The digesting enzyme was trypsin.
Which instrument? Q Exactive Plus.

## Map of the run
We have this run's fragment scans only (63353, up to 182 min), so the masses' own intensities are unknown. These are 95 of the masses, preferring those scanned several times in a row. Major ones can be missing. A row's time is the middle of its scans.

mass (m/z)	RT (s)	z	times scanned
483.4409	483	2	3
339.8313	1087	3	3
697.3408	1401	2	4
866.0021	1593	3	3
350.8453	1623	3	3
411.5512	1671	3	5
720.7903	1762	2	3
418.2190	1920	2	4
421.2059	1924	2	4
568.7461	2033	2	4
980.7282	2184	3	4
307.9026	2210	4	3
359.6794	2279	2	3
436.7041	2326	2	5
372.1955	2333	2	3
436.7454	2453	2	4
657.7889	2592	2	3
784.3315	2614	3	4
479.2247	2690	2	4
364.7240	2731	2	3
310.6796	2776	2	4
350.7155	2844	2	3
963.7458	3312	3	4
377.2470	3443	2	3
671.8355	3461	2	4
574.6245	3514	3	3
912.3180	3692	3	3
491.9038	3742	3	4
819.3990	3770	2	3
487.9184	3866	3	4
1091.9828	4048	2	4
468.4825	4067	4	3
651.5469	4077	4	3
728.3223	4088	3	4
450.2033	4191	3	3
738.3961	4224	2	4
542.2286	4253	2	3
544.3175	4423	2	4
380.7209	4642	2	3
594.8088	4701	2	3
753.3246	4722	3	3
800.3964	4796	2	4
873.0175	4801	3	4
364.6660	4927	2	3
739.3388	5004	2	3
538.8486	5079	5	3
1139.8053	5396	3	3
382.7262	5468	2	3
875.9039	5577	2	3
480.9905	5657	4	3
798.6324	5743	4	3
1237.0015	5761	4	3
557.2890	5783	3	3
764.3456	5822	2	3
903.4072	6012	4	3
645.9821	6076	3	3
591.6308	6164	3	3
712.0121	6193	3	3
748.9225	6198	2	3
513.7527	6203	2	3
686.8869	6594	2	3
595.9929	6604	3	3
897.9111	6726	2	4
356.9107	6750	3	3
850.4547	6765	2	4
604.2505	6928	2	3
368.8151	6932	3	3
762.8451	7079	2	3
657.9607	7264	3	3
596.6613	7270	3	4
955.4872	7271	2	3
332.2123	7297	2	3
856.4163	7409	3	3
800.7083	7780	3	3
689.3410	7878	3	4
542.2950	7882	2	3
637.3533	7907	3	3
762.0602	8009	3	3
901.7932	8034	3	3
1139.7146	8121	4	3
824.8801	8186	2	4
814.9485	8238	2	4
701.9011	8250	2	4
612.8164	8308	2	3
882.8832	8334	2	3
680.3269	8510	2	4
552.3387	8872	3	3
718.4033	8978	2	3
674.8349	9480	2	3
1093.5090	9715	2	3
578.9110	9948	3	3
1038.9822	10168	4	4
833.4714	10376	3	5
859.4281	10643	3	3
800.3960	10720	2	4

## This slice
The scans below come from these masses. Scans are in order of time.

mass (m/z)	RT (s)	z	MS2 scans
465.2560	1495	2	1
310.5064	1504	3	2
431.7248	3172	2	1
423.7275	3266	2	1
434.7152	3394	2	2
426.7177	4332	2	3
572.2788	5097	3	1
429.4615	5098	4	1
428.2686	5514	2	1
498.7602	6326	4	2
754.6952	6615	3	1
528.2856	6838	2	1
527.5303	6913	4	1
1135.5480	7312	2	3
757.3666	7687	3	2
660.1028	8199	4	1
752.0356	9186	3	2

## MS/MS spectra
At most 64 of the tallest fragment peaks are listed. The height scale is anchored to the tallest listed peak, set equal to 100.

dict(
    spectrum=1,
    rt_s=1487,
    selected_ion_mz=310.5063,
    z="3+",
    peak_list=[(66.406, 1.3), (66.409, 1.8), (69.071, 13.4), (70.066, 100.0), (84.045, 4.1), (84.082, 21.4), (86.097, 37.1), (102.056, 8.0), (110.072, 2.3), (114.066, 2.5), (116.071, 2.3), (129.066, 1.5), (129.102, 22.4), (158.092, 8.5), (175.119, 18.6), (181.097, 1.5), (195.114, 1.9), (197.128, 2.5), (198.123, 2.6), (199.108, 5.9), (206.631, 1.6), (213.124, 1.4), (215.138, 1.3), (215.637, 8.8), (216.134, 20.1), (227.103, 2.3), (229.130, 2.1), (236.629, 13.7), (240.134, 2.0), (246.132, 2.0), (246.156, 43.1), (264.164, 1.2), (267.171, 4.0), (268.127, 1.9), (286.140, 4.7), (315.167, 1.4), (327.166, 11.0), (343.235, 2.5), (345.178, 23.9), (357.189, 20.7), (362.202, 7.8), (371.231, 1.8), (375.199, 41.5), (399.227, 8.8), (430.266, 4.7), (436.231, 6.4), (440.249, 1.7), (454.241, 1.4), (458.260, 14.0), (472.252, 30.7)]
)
Assignment: SKEIPEAR, 99%
Annotated peaks: 70.066 (Imm-P) | 84.045 (Imm-E-H2O) | 84.082 (Imm-K-NH3) | 86.097 (Imm-L/I) | 102.056 (Imm-E) | 158.092 (y1-NH3) | 175.119 (y1) | 198.123 (b2-H2O) | 199.108 (b2-NH3) | 216.134 (b2) | 227.103 (int(PE)) | 229.130 (y2-NH3) | 236.629 (y4(2+)) | 246.156 (y2) | 327.166 (b3-H2O) | 345.178 (b3) | 357.189 (y3-H2O) | 371.231 (int(KEI)) | 375.199 (y3) | 430.266 (a4) | 440.249 (b4-H2O) | 454.241 (y4-H2O) | 458.260 (b4) | 472.252 (y4)

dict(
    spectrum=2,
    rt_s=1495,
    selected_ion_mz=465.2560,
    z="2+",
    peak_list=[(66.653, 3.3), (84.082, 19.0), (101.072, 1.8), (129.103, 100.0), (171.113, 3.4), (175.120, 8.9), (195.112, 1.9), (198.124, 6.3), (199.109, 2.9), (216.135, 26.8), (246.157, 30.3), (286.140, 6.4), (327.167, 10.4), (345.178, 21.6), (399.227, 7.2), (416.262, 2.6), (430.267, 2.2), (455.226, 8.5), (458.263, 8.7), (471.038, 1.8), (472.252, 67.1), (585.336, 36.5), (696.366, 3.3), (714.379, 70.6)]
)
The same neutral mass as scan 1, at another charge and at about the same time. Shared peaks include that scan's b2, b3, b4, y1, y2 and y4.
Assignment: SKEIPEAR, 98%
Annotated peaks: 84.082 (Imm-K-NH3) | 175.120 (y1) | 198.124 (b2-H2O) | 199.109 (b2-NH3) | 216.135 (b2) | 246.157 (y2) | 327.167 (b3-H2O) | 345.178 (b3) | 430.267 (a4) | 455.226 (y4-NH3) | 458.263 (b4) | 472.252 (y4) | 585.336 (y5) | 696.366 (y6-H2O) | 714.379 (y6)

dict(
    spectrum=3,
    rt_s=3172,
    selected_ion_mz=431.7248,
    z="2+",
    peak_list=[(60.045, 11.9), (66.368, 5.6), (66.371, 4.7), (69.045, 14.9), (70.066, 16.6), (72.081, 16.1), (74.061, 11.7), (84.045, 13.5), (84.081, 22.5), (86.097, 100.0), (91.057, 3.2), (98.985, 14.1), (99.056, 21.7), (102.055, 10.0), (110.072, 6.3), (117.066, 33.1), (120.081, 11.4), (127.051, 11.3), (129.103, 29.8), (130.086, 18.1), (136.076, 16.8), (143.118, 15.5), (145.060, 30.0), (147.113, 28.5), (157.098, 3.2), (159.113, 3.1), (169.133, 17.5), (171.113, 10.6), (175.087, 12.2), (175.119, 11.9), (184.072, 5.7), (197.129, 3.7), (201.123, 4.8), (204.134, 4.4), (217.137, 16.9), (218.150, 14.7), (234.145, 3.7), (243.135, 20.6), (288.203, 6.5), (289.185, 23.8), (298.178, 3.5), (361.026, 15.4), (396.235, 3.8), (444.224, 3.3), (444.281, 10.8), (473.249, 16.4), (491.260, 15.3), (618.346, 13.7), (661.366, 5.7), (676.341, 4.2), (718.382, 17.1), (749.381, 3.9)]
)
Assignment: GSGGIW(+15.99)AAK, 90%
Annotated peaks: 60.045 (Imm-S) | 84.081 (Imm-K-NH3) | 86.097 (Imm-L/I) | 117.066 (a2) | 127.051 (b2-H2O) | 129.103 (y1-H2O) | 130.086 (y1-NH3) | 143.118 (int(GI-CO)) | 145.060 (b2) | 147.113 (y1) | 171.113 (int(GI)) | 184.072 (b3-H2O) | 201.123 (y2-NH3) | 218.150 (y2) | 289.185 (y3) | 444.224 (int(GIW(+15.99)A)) | 473.249 (y4-H2O) | 491.260 (y4) | 661.366 (y6) | 718.382 (y7)

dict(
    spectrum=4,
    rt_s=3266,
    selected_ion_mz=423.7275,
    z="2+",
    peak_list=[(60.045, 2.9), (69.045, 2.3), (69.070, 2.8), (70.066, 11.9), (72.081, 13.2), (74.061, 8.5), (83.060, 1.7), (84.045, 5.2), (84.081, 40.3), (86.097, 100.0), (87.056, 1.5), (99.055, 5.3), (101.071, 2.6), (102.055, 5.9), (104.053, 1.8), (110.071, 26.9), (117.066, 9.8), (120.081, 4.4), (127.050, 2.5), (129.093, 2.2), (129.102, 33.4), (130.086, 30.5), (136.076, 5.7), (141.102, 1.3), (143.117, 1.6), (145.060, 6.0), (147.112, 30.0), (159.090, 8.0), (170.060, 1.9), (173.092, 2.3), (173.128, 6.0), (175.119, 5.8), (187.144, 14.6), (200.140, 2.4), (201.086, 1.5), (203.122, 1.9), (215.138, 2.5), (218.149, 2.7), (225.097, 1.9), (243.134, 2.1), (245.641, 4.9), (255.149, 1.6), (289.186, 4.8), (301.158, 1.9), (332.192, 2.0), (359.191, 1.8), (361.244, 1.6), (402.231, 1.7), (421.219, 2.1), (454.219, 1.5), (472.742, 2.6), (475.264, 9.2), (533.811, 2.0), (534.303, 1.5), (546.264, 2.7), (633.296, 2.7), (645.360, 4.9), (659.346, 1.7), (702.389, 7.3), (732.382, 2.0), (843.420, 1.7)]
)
Compared with scan 3, the neutral mass is about 15.99 Da lighter. Shared peaks include that scan's b2, y1, y2 and y3. Shifted by that mass: scan 3's y4 to 475.264, y6 to 645.360, y7 to 702.389.
Assignment: GSGGIWAAK, 99%
Annotated peaks: 60.045 (Imm-S) | 84.081 (Imm-K-NH3) | 86.097 (Imm-L/I) | 117.066 (a2) | 127.050 (b2-H2O) | 129.102 (y1-H2O) | 130.086 (y1-NH3) | 145.060 (b2) | 147.112 (y1) | 159.090 (Imm-W) | 200.140 (y2-H2O) | 218.149 (y2) | 289.186 (y3) | 475.264 (y4) | 645.360 (y6) | 702.389 (y7)

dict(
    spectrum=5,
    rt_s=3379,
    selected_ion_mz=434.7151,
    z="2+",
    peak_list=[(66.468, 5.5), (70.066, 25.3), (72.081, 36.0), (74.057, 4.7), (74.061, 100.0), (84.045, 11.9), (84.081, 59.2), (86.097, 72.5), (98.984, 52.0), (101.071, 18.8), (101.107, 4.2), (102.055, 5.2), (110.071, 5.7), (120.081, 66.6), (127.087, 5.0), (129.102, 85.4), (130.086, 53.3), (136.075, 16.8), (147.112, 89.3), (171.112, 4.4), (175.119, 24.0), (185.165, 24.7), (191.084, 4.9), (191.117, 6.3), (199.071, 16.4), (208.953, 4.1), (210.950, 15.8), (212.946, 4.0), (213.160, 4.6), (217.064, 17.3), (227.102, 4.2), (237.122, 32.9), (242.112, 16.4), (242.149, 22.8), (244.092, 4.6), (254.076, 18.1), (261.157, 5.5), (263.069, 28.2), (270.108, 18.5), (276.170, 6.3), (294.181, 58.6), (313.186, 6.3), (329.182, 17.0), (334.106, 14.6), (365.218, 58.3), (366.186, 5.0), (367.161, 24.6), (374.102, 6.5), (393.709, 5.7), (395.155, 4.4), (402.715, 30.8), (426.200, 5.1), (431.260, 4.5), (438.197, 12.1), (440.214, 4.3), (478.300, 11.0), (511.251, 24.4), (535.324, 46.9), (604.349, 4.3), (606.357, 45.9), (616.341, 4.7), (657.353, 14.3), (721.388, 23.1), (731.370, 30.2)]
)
Assignment: M(+15.99)DAGLAFK, 99%
Annotated peaks: 84.081 (Imm-K-NH3) | 86.097 (Imm-L/I) | 101.107 (Imm-K) | 120.081 (Imm-F) | 129.102 (y1-H2O) | 130.086 (y1-NH3) | 147.112 (y1) | 199.071 (b2-CH4SO) | 242.149 (int(AGL)) | 244.092 (int(DAG)) | 263.069 (b2) | 270.108 (b3-CH4SO) | 276.170 (y2-H2O) | 294.181 (y2) | 313.186 (int(AGLA)) | 334.106 (b3) | 365.218 (y3) | 402.715 (precursor-CH4SO(2+)) | 426.200 (precursor-NH3(2+)) | 440.214 (b5-CH4SO) | 478.300 (y4) | 511.251 (b6-CH4SO) | 535.324 (y5) | 606.357 (y6) | 721.388 (y7)

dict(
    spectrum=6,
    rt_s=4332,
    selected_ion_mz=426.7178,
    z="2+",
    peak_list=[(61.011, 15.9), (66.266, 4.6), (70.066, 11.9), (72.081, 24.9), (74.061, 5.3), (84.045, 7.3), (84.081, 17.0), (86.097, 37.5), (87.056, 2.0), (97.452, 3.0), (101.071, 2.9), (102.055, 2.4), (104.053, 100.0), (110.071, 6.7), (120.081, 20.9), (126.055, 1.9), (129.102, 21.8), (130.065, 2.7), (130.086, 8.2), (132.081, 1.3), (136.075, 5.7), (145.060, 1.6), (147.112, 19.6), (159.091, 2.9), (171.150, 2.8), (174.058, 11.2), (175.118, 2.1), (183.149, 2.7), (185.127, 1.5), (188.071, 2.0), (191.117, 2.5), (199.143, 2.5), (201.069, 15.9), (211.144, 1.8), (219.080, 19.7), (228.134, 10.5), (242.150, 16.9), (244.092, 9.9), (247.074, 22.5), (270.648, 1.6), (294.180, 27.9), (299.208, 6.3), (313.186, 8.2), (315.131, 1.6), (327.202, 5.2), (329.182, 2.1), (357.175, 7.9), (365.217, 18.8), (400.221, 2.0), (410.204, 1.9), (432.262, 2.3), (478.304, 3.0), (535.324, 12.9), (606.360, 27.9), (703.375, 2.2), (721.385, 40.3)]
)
Relative to scan 5, the neutral mass is about 15.99 Da lighter. Recurring here: scan 5's y1, y2, y3, y4, y5, y6 and y7. Moved by the same mass: that scan's b2 to 247.074.
Assignment: MDAGLAFK, 99%
Annotated peaks: 84.081 (Imm-K-NH3) | 86.097 (Imm-L/I) | 104.053 (Imm-M) | 120.081 (Imm-F) | 129.102 (y1-H2O) | 130.086 (y1-NH3) | 147.112 (y1) | 185.127 (int(LA)) | 219.080 (a2) | 242.150 (int(AGL)) | 244.092 (int(DAG)) | 247.074 (b2) | 294.180 (y2) | 313.186 (int(AGLA)) | 357.175 (int(DAGL)) | 365.217 (y3) | 478.304 (y4) | 535.324 (y5) | 606.360 (y6) | 703.375 (y7-H2O) | 721.385 (y7)

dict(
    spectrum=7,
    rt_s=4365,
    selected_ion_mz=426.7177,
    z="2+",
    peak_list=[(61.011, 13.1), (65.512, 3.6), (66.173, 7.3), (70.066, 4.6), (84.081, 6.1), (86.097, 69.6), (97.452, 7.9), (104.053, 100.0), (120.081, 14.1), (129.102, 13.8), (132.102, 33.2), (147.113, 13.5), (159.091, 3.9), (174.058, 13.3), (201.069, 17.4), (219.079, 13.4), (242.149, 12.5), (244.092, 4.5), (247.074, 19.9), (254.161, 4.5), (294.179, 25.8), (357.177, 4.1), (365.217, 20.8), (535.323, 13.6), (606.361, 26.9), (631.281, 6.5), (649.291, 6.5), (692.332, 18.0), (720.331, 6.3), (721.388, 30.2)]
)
The same precursor as scan 6. The peaks in common include that scan's b2, y1, y2, y3, y5, y6 and y7.
Assignment: MDAGLAFK, 99%
Annotated peaks: 84.081 (Imm-K-NH3) | 86.097 (Imm-L/I) | 104.053 (Imm-M) | 120.081 (Imm-F) | 129.102 (y1-H2O) | 147.113 (y1) | 219.079 (a2) | 242.149 (int(AGL)) | 244.092 (int(DAG)) | 247.074 (b2) | 294.179 (y2) | 357.177 (int(DAGL)) | 365.217 (y3) | 535.323 (y5) | 606.361 (y6) | 721.388 (y7)

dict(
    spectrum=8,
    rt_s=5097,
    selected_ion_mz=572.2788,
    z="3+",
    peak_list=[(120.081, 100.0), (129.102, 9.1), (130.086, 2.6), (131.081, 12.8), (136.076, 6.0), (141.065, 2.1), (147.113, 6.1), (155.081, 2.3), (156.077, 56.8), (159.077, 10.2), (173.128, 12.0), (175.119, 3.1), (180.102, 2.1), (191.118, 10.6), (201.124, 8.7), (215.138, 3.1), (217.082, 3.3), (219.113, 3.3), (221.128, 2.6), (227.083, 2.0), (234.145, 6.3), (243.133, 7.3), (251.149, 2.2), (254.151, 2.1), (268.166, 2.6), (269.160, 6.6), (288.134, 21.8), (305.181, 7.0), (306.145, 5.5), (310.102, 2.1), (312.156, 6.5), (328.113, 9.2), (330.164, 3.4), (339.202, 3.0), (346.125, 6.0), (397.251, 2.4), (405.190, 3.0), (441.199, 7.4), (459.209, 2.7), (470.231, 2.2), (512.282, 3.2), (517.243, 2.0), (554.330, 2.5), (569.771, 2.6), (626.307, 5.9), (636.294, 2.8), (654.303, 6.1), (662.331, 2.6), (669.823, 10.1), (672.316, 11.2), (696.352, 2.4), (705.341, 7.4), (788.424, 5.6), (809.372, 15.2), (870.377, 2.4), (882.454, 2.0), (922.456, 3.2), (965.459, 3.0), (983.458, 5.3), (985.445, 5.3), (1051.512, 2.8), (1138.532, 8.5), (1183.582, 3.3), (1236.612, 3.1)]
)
Assignment: GTFASLSELHC(+57.02)DKLH, 99%
Annotated peaks: 120.081 (Imm-F) | 131.081 (a2) | 141.065 (b2-H2O) | 156.077 (y1) | 159.077 (b2) | 173.128 (int(SL-CO)) | 191.118 (int(FA-CO)) | 201.124 (int(SL)) | 215.138 (int(EL-CO)) | 217.082 (int(SE)) | 219.113 (int(FA)) | 243.133 (int(EL)) | 251.149 (y2-H2O) | 269.160 (y2) | 288.134 (b3-H2O) | 306.145 (b3) | 312.156 (int(LSE-H2O)) | 330.164 (int(LSE)) | 397.251 (y3) | 405.190 (y6(2+)) | 512.282 (y4) | 517.243 (y8-H2O(2+)) | 569.771 (y9(2+)) | 626.307 (y10(2+)) | 654.303 (y5-H2O) | 669.823 (y11(2+)) | 672.316 (y5) | 705.341 (y12(2+)) | 809.372 (y6) | 922.456 (y7) | 1138.532 (y9)

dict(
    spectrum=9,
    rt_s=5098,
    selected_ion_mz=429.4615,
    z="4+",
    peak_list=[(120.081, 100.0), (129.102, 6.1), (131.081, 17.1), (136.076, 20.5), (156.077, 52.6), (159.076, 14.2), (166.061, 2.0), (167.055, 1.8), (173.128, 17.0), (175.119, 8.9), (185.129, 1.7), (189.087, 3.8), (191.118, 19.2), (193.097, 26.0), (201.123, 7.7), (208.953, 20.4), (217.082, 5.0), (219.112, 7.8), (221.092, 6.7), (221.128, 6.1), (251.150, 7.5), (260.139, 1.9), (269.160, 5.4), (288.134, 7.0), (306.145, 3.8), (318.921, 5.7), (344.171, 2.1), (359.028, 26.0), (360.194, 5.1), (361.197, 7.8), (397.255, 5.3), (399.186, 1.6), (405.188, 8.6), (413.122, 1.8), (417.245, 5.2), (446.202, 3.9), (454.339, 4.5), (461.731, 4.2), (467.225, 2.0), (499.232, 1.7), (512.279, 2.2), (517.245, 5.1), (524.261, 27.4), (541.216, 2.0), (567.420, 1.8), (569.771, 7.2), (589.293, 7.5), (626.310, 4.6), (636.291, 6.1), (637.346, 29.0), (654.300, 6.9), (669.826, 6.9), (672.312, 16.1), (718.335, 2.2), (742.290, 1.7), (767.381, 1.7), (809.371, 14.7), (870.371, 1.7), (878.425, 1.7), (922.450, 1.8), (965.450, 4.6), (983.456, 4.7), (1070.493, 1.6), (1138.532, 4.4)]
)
Same neutral mass as scan 8, in a different charge state and at about the same time. Shared peaks include scan 8's y5, y6, y6(2+), y7, y9, y9(2+), y10(2+) and y11(2+).
Assignment: GTFASLSELHC(+57.02)DKLH, 99%
Annotated peaks: 120.081 (Imm-F) | 131.081 (a2) | 156.077 (y1) | 159.076 (b2) | 173.128 (int(SL-CO)) | 189.087 (int(SE-CO)) | 191.118 (int(FA-CO)) | 201.123 (int(SL)) | 217.082 (int(SE)) | 219.112 (int(FA)) | 251.150 (y2-H2O) | 269.160 (y2) | 288.134 (b3-H2O) | 306.145 (b3) | 397.255 (y3) | 405.188 (y6(2+)) | 413.122 (int(HC(+57.02)D)) | 446.202 (b5-H2O) | 461.731 (y7(2+)) | 467.225 (int(SELH)) | 512.279 (y4) | 517.245 (y8-H2O(2+)) | 541.216 (int(HC(+57.02)DK)) | 569.771 (y9(2+)) | 626.310 (y10(2+)) | 654.300 (y5-H2O) | 669.826 (y11(2+)) | 672.312 (y5) | 809.371 (y6) | 922.450 (y7) | 1138.532 (y9)

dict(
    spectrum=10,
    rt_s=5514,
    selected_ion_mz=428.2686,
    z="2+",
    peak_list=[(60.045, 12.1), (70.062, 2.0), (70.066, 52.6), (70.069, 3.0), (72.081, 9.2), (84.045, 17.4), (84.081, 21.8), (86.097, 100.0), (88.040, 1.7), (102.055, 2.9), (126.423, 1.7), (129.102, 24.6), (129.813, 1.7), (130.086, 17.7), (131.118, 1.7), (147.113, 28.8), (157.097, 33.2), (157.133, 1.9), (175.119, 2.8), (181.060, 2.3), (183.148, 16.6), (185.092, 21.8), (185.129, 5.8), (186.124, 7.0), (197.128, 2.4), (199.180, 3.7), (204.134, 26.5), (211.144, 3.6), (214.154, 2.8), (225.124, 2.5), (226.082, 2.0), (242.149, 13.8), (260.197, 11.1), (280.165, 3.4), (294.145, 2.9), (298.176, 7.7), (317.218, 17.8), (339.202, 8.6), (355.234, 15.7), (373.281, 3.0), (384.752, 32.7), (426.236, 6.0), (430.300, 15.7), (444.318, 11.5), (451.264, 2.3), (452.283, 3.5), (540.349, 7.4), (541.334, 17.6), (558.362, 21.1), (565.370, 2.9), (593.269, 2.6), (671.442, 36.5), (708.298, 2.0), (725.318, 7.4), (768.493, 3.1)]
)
Assignment: SPLQLLGK, 99%
Annotated peaks: 60.045 (a1) | 70.066 (Imm-P) | 84.045 (Imm-Q-NH3) | 84.081 (Imm-K-NH3) | 86.097 (Imm-L/I) | 129.102 (y1-H2O) | 130.086 (y1-NH3) | 147.113 (y1) | 157.097 (a2) | 183.148 (int(PL-CO)) | 185.092 (b2) | 186.124 (y2-H2O) | 204.134 (y2) | 211.144 (int(PL)) | 214.154 (int(LQ-CO)) | 242.149 (int(LQ)) | 280.165 (b3-H2O) | 298.176 (b3) | 317.218 (y3) | 339.202 (int(PLQ)) | 355.234 (int(LQL)) | 384.752 (y7(2+)) | 426.236 (b4) | 430.300 (y4) | 452.283 (int(PLQL)) | 541.334 (y5-NH3) | 558.362 (y5) | 565.370 (int(PLQLL)) | 671.442 (y6) | 768.493 (y7)

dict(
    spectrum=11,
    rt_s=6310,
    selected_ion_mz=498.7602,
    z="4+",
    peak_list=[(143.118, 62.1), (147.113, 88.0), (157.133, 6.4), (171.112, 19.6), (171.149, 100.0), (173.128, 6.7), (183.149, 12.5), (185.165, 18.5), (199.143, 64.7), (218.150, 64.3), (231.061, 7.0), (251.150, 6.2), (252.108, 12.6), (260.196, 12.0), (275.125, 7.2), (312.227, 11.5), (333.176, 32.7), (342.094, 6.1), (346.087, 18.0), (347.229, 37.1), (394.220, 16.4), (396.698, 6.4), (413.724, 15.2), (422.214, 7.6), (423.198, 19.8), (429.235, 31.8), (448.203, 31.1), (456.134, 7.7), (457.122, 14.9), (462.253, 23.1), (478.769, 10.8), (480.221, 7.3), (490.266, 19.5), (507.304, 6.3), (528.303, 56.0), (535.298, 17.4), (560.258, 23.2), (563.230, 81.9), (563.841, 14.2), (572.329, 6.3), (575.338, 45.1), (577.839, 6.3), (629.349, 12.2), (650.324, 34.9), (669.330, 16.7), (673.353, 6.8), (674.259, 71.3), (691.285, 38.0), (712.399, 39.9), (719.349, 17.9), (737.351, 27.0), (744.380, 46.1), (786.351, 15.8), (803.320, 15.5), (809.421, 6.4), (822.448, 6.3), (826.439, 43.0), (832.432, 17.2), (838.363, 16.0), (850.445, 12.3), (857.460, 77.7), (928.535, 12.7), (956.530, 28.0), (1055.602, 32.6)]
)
Assignment: VVIALHHGLDVFQDDDAK, 99%
Annotated peaks: 143.118 (int(GL-CO)) | 147.113 (y1) | 171.112 (int(GL)) | 171.149 (a2) | 199.143 (b2) | 218.150 (y2) | 231.061 (int(DD)) | 251.150 (int(LH)) | 275.125 (int(HH)) | 312.227 (b3) | 333.176 (y3) | 346.087 (int(DDD)) | 423.198 (int(HGLD)) | 448.203 (y4) | 528.303 (b10(2+)) | 563.230 (y5) | 577.839 (b11(2+)) | 674.259 (y6-NH3) | 691.285 (y6) | 838.363 (y7) | 1055.602 (b10)

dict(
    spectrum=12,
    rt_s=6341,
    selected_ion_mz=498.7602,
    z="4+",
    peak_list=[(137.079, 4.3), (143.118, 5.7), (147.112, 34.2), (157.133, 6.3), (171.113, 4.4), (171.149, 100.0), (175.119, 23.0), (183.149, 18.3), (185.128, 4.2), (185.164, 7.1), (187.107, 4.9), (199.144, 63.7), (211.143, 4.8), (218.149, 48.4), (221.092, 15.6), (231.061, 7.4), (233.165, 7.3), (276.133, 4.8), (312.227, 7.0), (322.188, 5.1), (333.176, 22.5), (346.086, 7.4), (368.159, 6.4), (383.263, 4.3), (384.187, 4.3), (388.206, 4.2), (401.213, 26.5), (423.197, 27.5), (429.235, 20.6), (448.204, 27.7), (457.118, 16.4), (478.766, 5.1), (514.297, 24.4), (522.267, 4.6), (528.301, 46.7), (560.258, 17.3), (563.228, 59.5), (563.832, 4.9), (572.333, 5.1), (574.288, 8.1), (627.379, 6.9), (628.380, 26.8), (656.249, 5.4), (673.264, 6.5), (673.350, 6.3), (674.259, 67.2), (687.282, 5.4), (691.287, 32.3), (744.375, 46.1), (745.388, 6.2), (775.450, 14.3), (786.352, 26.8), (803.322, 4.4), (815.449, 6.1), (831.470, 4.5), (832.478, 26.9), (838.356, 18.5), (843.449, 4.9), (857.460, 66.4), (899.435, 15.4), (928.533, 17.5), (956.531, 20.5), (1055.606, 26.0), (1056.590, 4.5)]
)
The same precursor as scan 11. The peaks in common include scan 11's b10(2+), y1, y2, y3, y4, y5, y6 and y7.
Assignment: VVIALHHGLDVFQDDDAK, 99%
Annotated peaks: 143.118 (int(GL-CO)) | 147.112 (y1) | 157.133 (int(IA-CO)) | 171.113 (int(GL)) | 171.149 (a2) | 185.128 (int(IA)) | 199.144 (b2) | 218.149 (y2) | 231.061 (int(DD)) | 276.133 (int(FQ)) | 312.227 (b3) | 322.188 (int(ALH)) | 333.176 (y3) | 346.086 (int(DDD)) | 383.263 (b4) | 388.206 (int(LHH)) | 423.197 (int(HGLD)) | 448.204 (y4) | 528.301 (b10(2+)) | 563.228 (y5) | 674.259 (y6-NH3) | 691.287 (y6) | 838.356 (y7)

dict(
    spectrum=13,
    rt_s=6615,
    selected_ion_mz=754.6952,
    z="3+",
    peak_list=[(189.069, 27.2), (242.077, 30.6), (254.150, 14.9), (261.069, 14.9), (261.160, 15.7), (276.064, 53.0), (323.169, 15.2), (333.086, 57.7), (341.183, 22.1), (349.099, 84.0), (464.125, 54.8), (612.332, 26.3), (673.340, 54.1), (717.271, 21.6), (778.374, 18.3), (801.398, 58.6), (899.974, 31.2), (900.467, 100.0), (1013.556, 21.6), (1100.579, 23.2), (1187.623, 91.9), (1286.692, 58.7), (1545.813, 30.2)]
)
Assignment: MGC(+57.02)DPGVSTAVSSIVQHQNFK, 99%
Annotated peaks: 189.069 (b2) | 254.150 (int(PGV)) | 276.064 (int(C(+57.02)D)) | 333.086 (int(GC(+57.02)D)) | 341.183 (int(PGVS)) | 349.099 (b3) | 464.125 (b4) | 673.340 (y5) | 717.271 (b7) | 801.398 (y6) | 899.974 (y17(2+)) | 900.467 (y7) | 1013.556 (y8) | 1100.579 (y9) | 1187.623 (y10) | 1286.692 (y11) | 1545.813 (y14)

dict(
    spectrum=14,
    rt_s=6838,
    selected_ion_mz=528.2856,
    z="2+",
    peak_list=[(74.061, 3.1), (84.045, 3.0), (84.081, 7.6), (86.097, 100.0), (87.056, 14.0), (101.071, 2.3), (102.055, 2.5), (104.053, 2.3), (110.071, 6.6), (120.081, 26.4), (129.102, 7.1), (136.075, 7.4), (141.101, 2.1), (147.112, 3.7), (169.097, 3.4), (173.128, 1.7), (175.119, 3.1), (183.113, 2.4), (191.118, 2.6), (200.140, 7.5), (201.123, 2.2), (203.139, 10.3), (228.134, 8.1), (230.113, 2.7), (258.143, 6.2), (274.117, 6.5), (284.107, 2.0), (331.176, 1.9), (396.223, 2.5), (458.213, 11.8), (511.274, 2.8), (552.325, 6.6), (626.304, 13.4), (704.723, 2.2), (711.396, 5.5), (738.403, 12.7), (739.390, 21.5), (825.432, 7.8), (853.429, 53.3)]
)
Assignment: DWRPALNLA, 95%
Annotated peaks: 86.097 (Imm-L/I) | 87.056 (Imm-N) | 141.101 (int(PA-CO)) | 169.097 (int(PA)) | 200.140 (int(LN-CO)) | 203.139 (y2) | 228.134 (int(LN)) | 274.117 (a2) | 284.107 (b2-H2O) | 396.223 (int(PALN)) | 458.213 (b3) | 511.274 (int(WRPA)) | 626.304 (b5) | 711.396 (a6) | 739.390 (b6) | 825.432 (a7) | 853.429 (b7)

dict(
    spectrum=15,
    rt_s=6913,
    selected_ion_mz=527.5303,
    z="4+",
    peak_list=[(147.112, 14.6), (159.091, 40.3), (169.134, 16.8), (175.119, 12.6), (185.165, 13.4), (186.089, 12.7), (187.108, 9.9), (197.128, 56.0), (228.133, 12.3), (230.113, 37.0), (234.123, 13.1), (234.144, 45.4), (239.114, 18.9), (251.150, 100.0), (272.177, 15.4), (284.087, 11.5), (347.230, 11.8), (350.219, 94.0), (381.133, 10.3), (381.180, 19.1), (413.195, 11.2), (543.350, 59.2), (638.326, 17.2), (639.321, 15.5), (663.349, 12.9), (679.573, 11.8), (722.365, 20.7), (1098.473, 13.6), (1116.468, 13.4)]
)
Assignment: LHVPDTFEGHFQGVPVISK, 90%
Annotated peaks: 147.112 (y1) | 169.134 (int(VP-CO)) | 186.089 (int(QG)) | 197.128 (int(VP)) | 234.144 (y2) | 251.150 (b2) | 272.177 (y5(2+)) | 347.230 (y3) | 350.219 (b3) | 413.195 (int(HFQ)) | 543.350 (y5) | 663.349 (b6)

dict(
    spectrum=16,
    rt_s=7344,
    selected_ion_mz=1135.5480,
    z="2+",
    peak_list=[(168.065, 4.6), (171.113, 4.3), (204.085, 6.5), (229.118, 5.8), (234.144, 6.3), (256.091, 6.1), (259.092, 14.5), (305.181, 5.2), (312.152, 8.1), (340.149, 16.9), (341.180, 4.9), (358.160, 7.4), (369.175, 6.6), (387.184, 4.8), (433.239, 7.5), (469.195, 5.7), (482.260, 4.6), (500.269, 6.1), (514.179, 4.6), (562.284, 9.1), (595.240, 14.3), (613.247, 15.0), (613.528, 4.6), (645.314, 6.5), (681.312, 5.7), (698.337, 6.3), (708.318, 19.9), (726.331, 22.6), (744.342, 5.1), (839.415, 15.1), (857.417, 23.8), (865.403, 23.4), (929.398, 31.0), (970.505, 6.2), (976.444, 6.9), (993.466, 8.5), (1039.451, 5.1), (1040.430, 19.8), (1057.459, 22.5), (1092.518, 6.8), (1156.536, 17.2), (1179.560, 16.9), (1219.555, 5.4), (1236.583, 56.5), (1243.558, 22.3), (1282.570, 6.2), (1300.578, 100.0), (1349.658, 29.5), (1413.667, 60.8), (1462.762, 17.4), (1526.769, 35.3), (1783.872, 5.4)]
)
Assignment: EEVEGSLLLGSVQGYM(+15.99)EQASK, 99%
Annotated peaks: 171.113 (int(LG)) | 229.118 (int(EV)) | 234.144 (y2) | 259.092 (b2) | 305.181 (y3) | 340.149 (b3-H2O) | 358.160 (b3) | 387.184 (int(EGSL)) | 433.239 (y4) | 469.195 (b4-H2O) | 562.284 (y5) | 613.247 (b6-H2O) | 645.314 (y6-CH4SO) | 698.337 (y13-H2O(2+)) | 726.331 (b7-H2O) | 744.342 (b7) | 839.415 (b8-H2O) | 857.417 (b8) | 865.403 (y8-CH4SO) | 929.398 (y8) | 970.505 (b9) | 993.466 (y9-CH4SO) | 1039.451 (y9-H2O) | 1040.430 (y9-NH3) | 1057.459 (y9) | 1156.536 (y10) | 1179.560 (y11-CH4SO) | 1236.583 (y12-CH4SO) | 1243.558 (y11) | 1282.570 (y12-H2O) | 1300.578 (y12) | 1349.658 (y13-CH4SO) | 1413.667 (y13) | 1783.872 (y17)

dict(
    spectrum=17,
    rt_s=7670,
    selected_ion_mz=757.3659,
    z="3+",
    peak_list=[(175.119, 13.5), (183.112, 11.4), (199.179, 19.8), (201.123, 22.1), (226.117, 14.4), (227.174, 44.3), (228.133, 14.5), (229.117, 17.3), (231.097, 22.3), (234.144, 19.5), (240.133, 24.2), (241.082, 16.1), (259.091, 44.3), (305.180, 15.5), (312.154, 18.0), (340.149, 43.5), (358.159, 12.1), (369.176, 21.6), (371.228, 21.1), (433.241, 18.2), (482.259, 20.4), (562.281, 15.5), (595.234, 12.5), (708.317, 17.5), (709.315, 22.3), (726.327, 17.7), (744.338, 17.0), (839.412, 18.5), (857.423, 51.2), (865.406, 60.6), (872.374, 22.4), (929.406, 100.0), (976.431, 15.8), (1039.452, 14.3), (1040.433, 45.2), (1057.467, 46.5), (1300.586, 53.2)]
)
Same neutral mass as scan 16, at another charge, but 5 min later. Recurring here: scan 16's b8, y2, y3, y4, y5, y8, y9 and y12.
Assignment: EEVEGSLLLGSVQGYM(+15.99)EQASK, 99%
Annotated peaks: 183.112 (int(SL-H2O)) | 199.179 (int(LL-CO)) | 201.123 (int(SL)) | 227.174 (int(LL)) | 228.133 (int(VQ)) | 229.117 (int(EV)) | 231.097 (a2) | 234.144 (y2) | 241.082 (b2-H2O) | 259.091 (b2) | 305.180 (y3) | 340.149 (b3-H2O) | 358.159 (b3) | 371.228 (int(GSLL)) | 433.241 (y4) | 562.281 (y5) | 709.315 (y6) | 726.327 (b7-H2O) | 744.338 (b7) | 839.412 (b8-H2O) | 857.423 (b8) | 865.406 (y8-CH4SO) | 872.374 (y7) | 929.406 (y8) | 1039.452 (y9-H2O) | 1040.433 (y9-NH3) | 1057.467 (y9) | 1300.586 (y12)

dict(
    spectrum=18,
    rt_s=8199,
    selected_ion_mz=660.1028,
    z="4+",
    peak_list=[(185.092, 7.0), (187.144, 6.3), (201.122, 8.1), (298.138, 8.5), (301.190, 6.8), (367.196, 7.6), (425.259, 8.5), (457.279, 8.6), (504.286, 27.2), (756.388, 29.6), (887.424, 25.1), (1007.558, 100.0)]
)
Assignment: LKGSAPSDMLDSLTTIPELKDHLR, 60%
Annotated peaks: 185.092 (int(PS)) | 201.122 (int(SL)) | 425.259 (y3) | 457.279 (b5) | 504.286 (y8(2+)) | 756.388 (b8) | 887.424 (b9) | 1007.558 (y8)

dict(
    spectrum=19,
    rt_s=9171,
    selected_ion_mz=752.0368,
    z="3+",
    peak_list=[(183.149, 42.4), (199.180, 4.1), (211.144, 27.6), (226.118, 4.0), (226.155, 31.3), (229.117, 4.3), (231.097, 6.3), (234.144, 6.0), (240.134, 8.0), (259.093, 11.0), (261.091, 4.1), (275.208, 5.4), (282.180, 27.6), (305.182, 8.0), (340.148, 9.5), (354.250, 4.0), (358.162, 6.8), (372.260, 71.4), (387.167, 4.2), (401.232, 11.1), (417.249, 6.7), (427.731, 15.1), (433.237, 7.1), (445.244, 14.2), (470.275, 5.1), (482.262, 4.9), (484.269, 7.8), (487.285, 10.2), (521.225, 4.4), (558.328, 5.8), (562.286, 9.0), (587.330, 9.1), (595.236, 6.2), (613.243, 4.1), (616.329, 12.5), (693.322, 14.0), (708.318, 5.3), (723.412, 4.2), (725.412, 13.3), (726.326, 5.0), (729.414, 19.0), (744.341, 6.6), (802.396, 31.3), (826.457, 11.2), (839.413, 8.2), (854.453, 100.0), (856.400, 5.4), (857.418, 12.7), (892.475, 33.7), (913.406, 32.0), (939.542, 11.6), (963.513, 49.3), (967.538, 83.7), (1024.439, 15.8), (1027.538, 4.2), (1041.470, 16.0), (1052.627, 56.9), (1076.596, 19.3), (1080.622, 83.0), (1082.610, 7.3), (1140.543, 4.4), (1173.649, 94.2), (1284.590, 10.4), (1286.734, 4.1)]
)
Compared with scan 17, this peptide measures about 15.99 Da lighter. Shared peaks include that scan's b2, b3, b7, b8, y2, y3, y4 and y5. Shifted by that mass: scan 17's y6 to 693.322, y7 to 856.400, y8 to 913.406, y9 to 1041.470, y12 to 1284.590.
Assignment: EEVEGSLLLGSVQGYMEQASK, 99%
Annotated peaks: 231.097 (a2) | 234.144 (y2) | 259.093 (b2) | 305.182 (y3) | 340.148 (b3-H2O) | 358.162 (b3) | 433.237 (y4) | 562.286 (y5) | 613.243 (b6-H2O) | 693.322 (y6) | 726.326 (b7-H2O) | 744.341 (b7) | 839.413 (b8-H2O) | 856.400 (y7) | 857.418 (b8) | 913.406 (y8) | 1024.439 (y9-NH3) | 1027.538 (b10) | 1041.470 (y9) | 1140.543 (y10) | 1284.590 (y12)

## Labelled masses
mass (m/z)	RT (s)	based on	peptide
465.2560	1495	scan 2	SKEIPEAR
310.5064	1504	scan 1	SKEIPEAR
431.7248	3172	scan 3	GSGGIW(+15.99)AAK
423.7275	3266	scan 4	GSGGIWAAK
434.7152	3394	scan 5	M(+15.99)DAGLAFK
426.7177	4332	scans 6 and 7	MDAGLAFK
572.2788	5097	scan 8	GTFASLSELHC(+57.02)DKLH
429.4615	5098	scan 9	GTFASLSELHC(+57.02)DKLH
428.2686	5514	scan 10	SPLQLLGK
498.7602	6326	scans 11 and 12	VVIALHHGLDVFQDDDAK
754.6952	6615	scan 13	MGC(+57.02)DPGVSTAVSSIVQHQNFK
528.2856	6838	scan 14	DWRPALNLA
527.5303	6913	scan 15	LHVPDTFEGHFQGVPVISK
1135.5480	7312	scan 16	EEVEGSLLLGSVQGYM(+15.99)EQASK
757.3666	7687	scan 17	EEVEGSLLLGSVQGYM(+15.99)EQASK
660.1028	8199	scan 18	LKGSAPSDMLDSLTTIPELKDHLR (uncertain)
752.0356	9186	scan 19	EEVEGSLLLGSVQGYMEQASK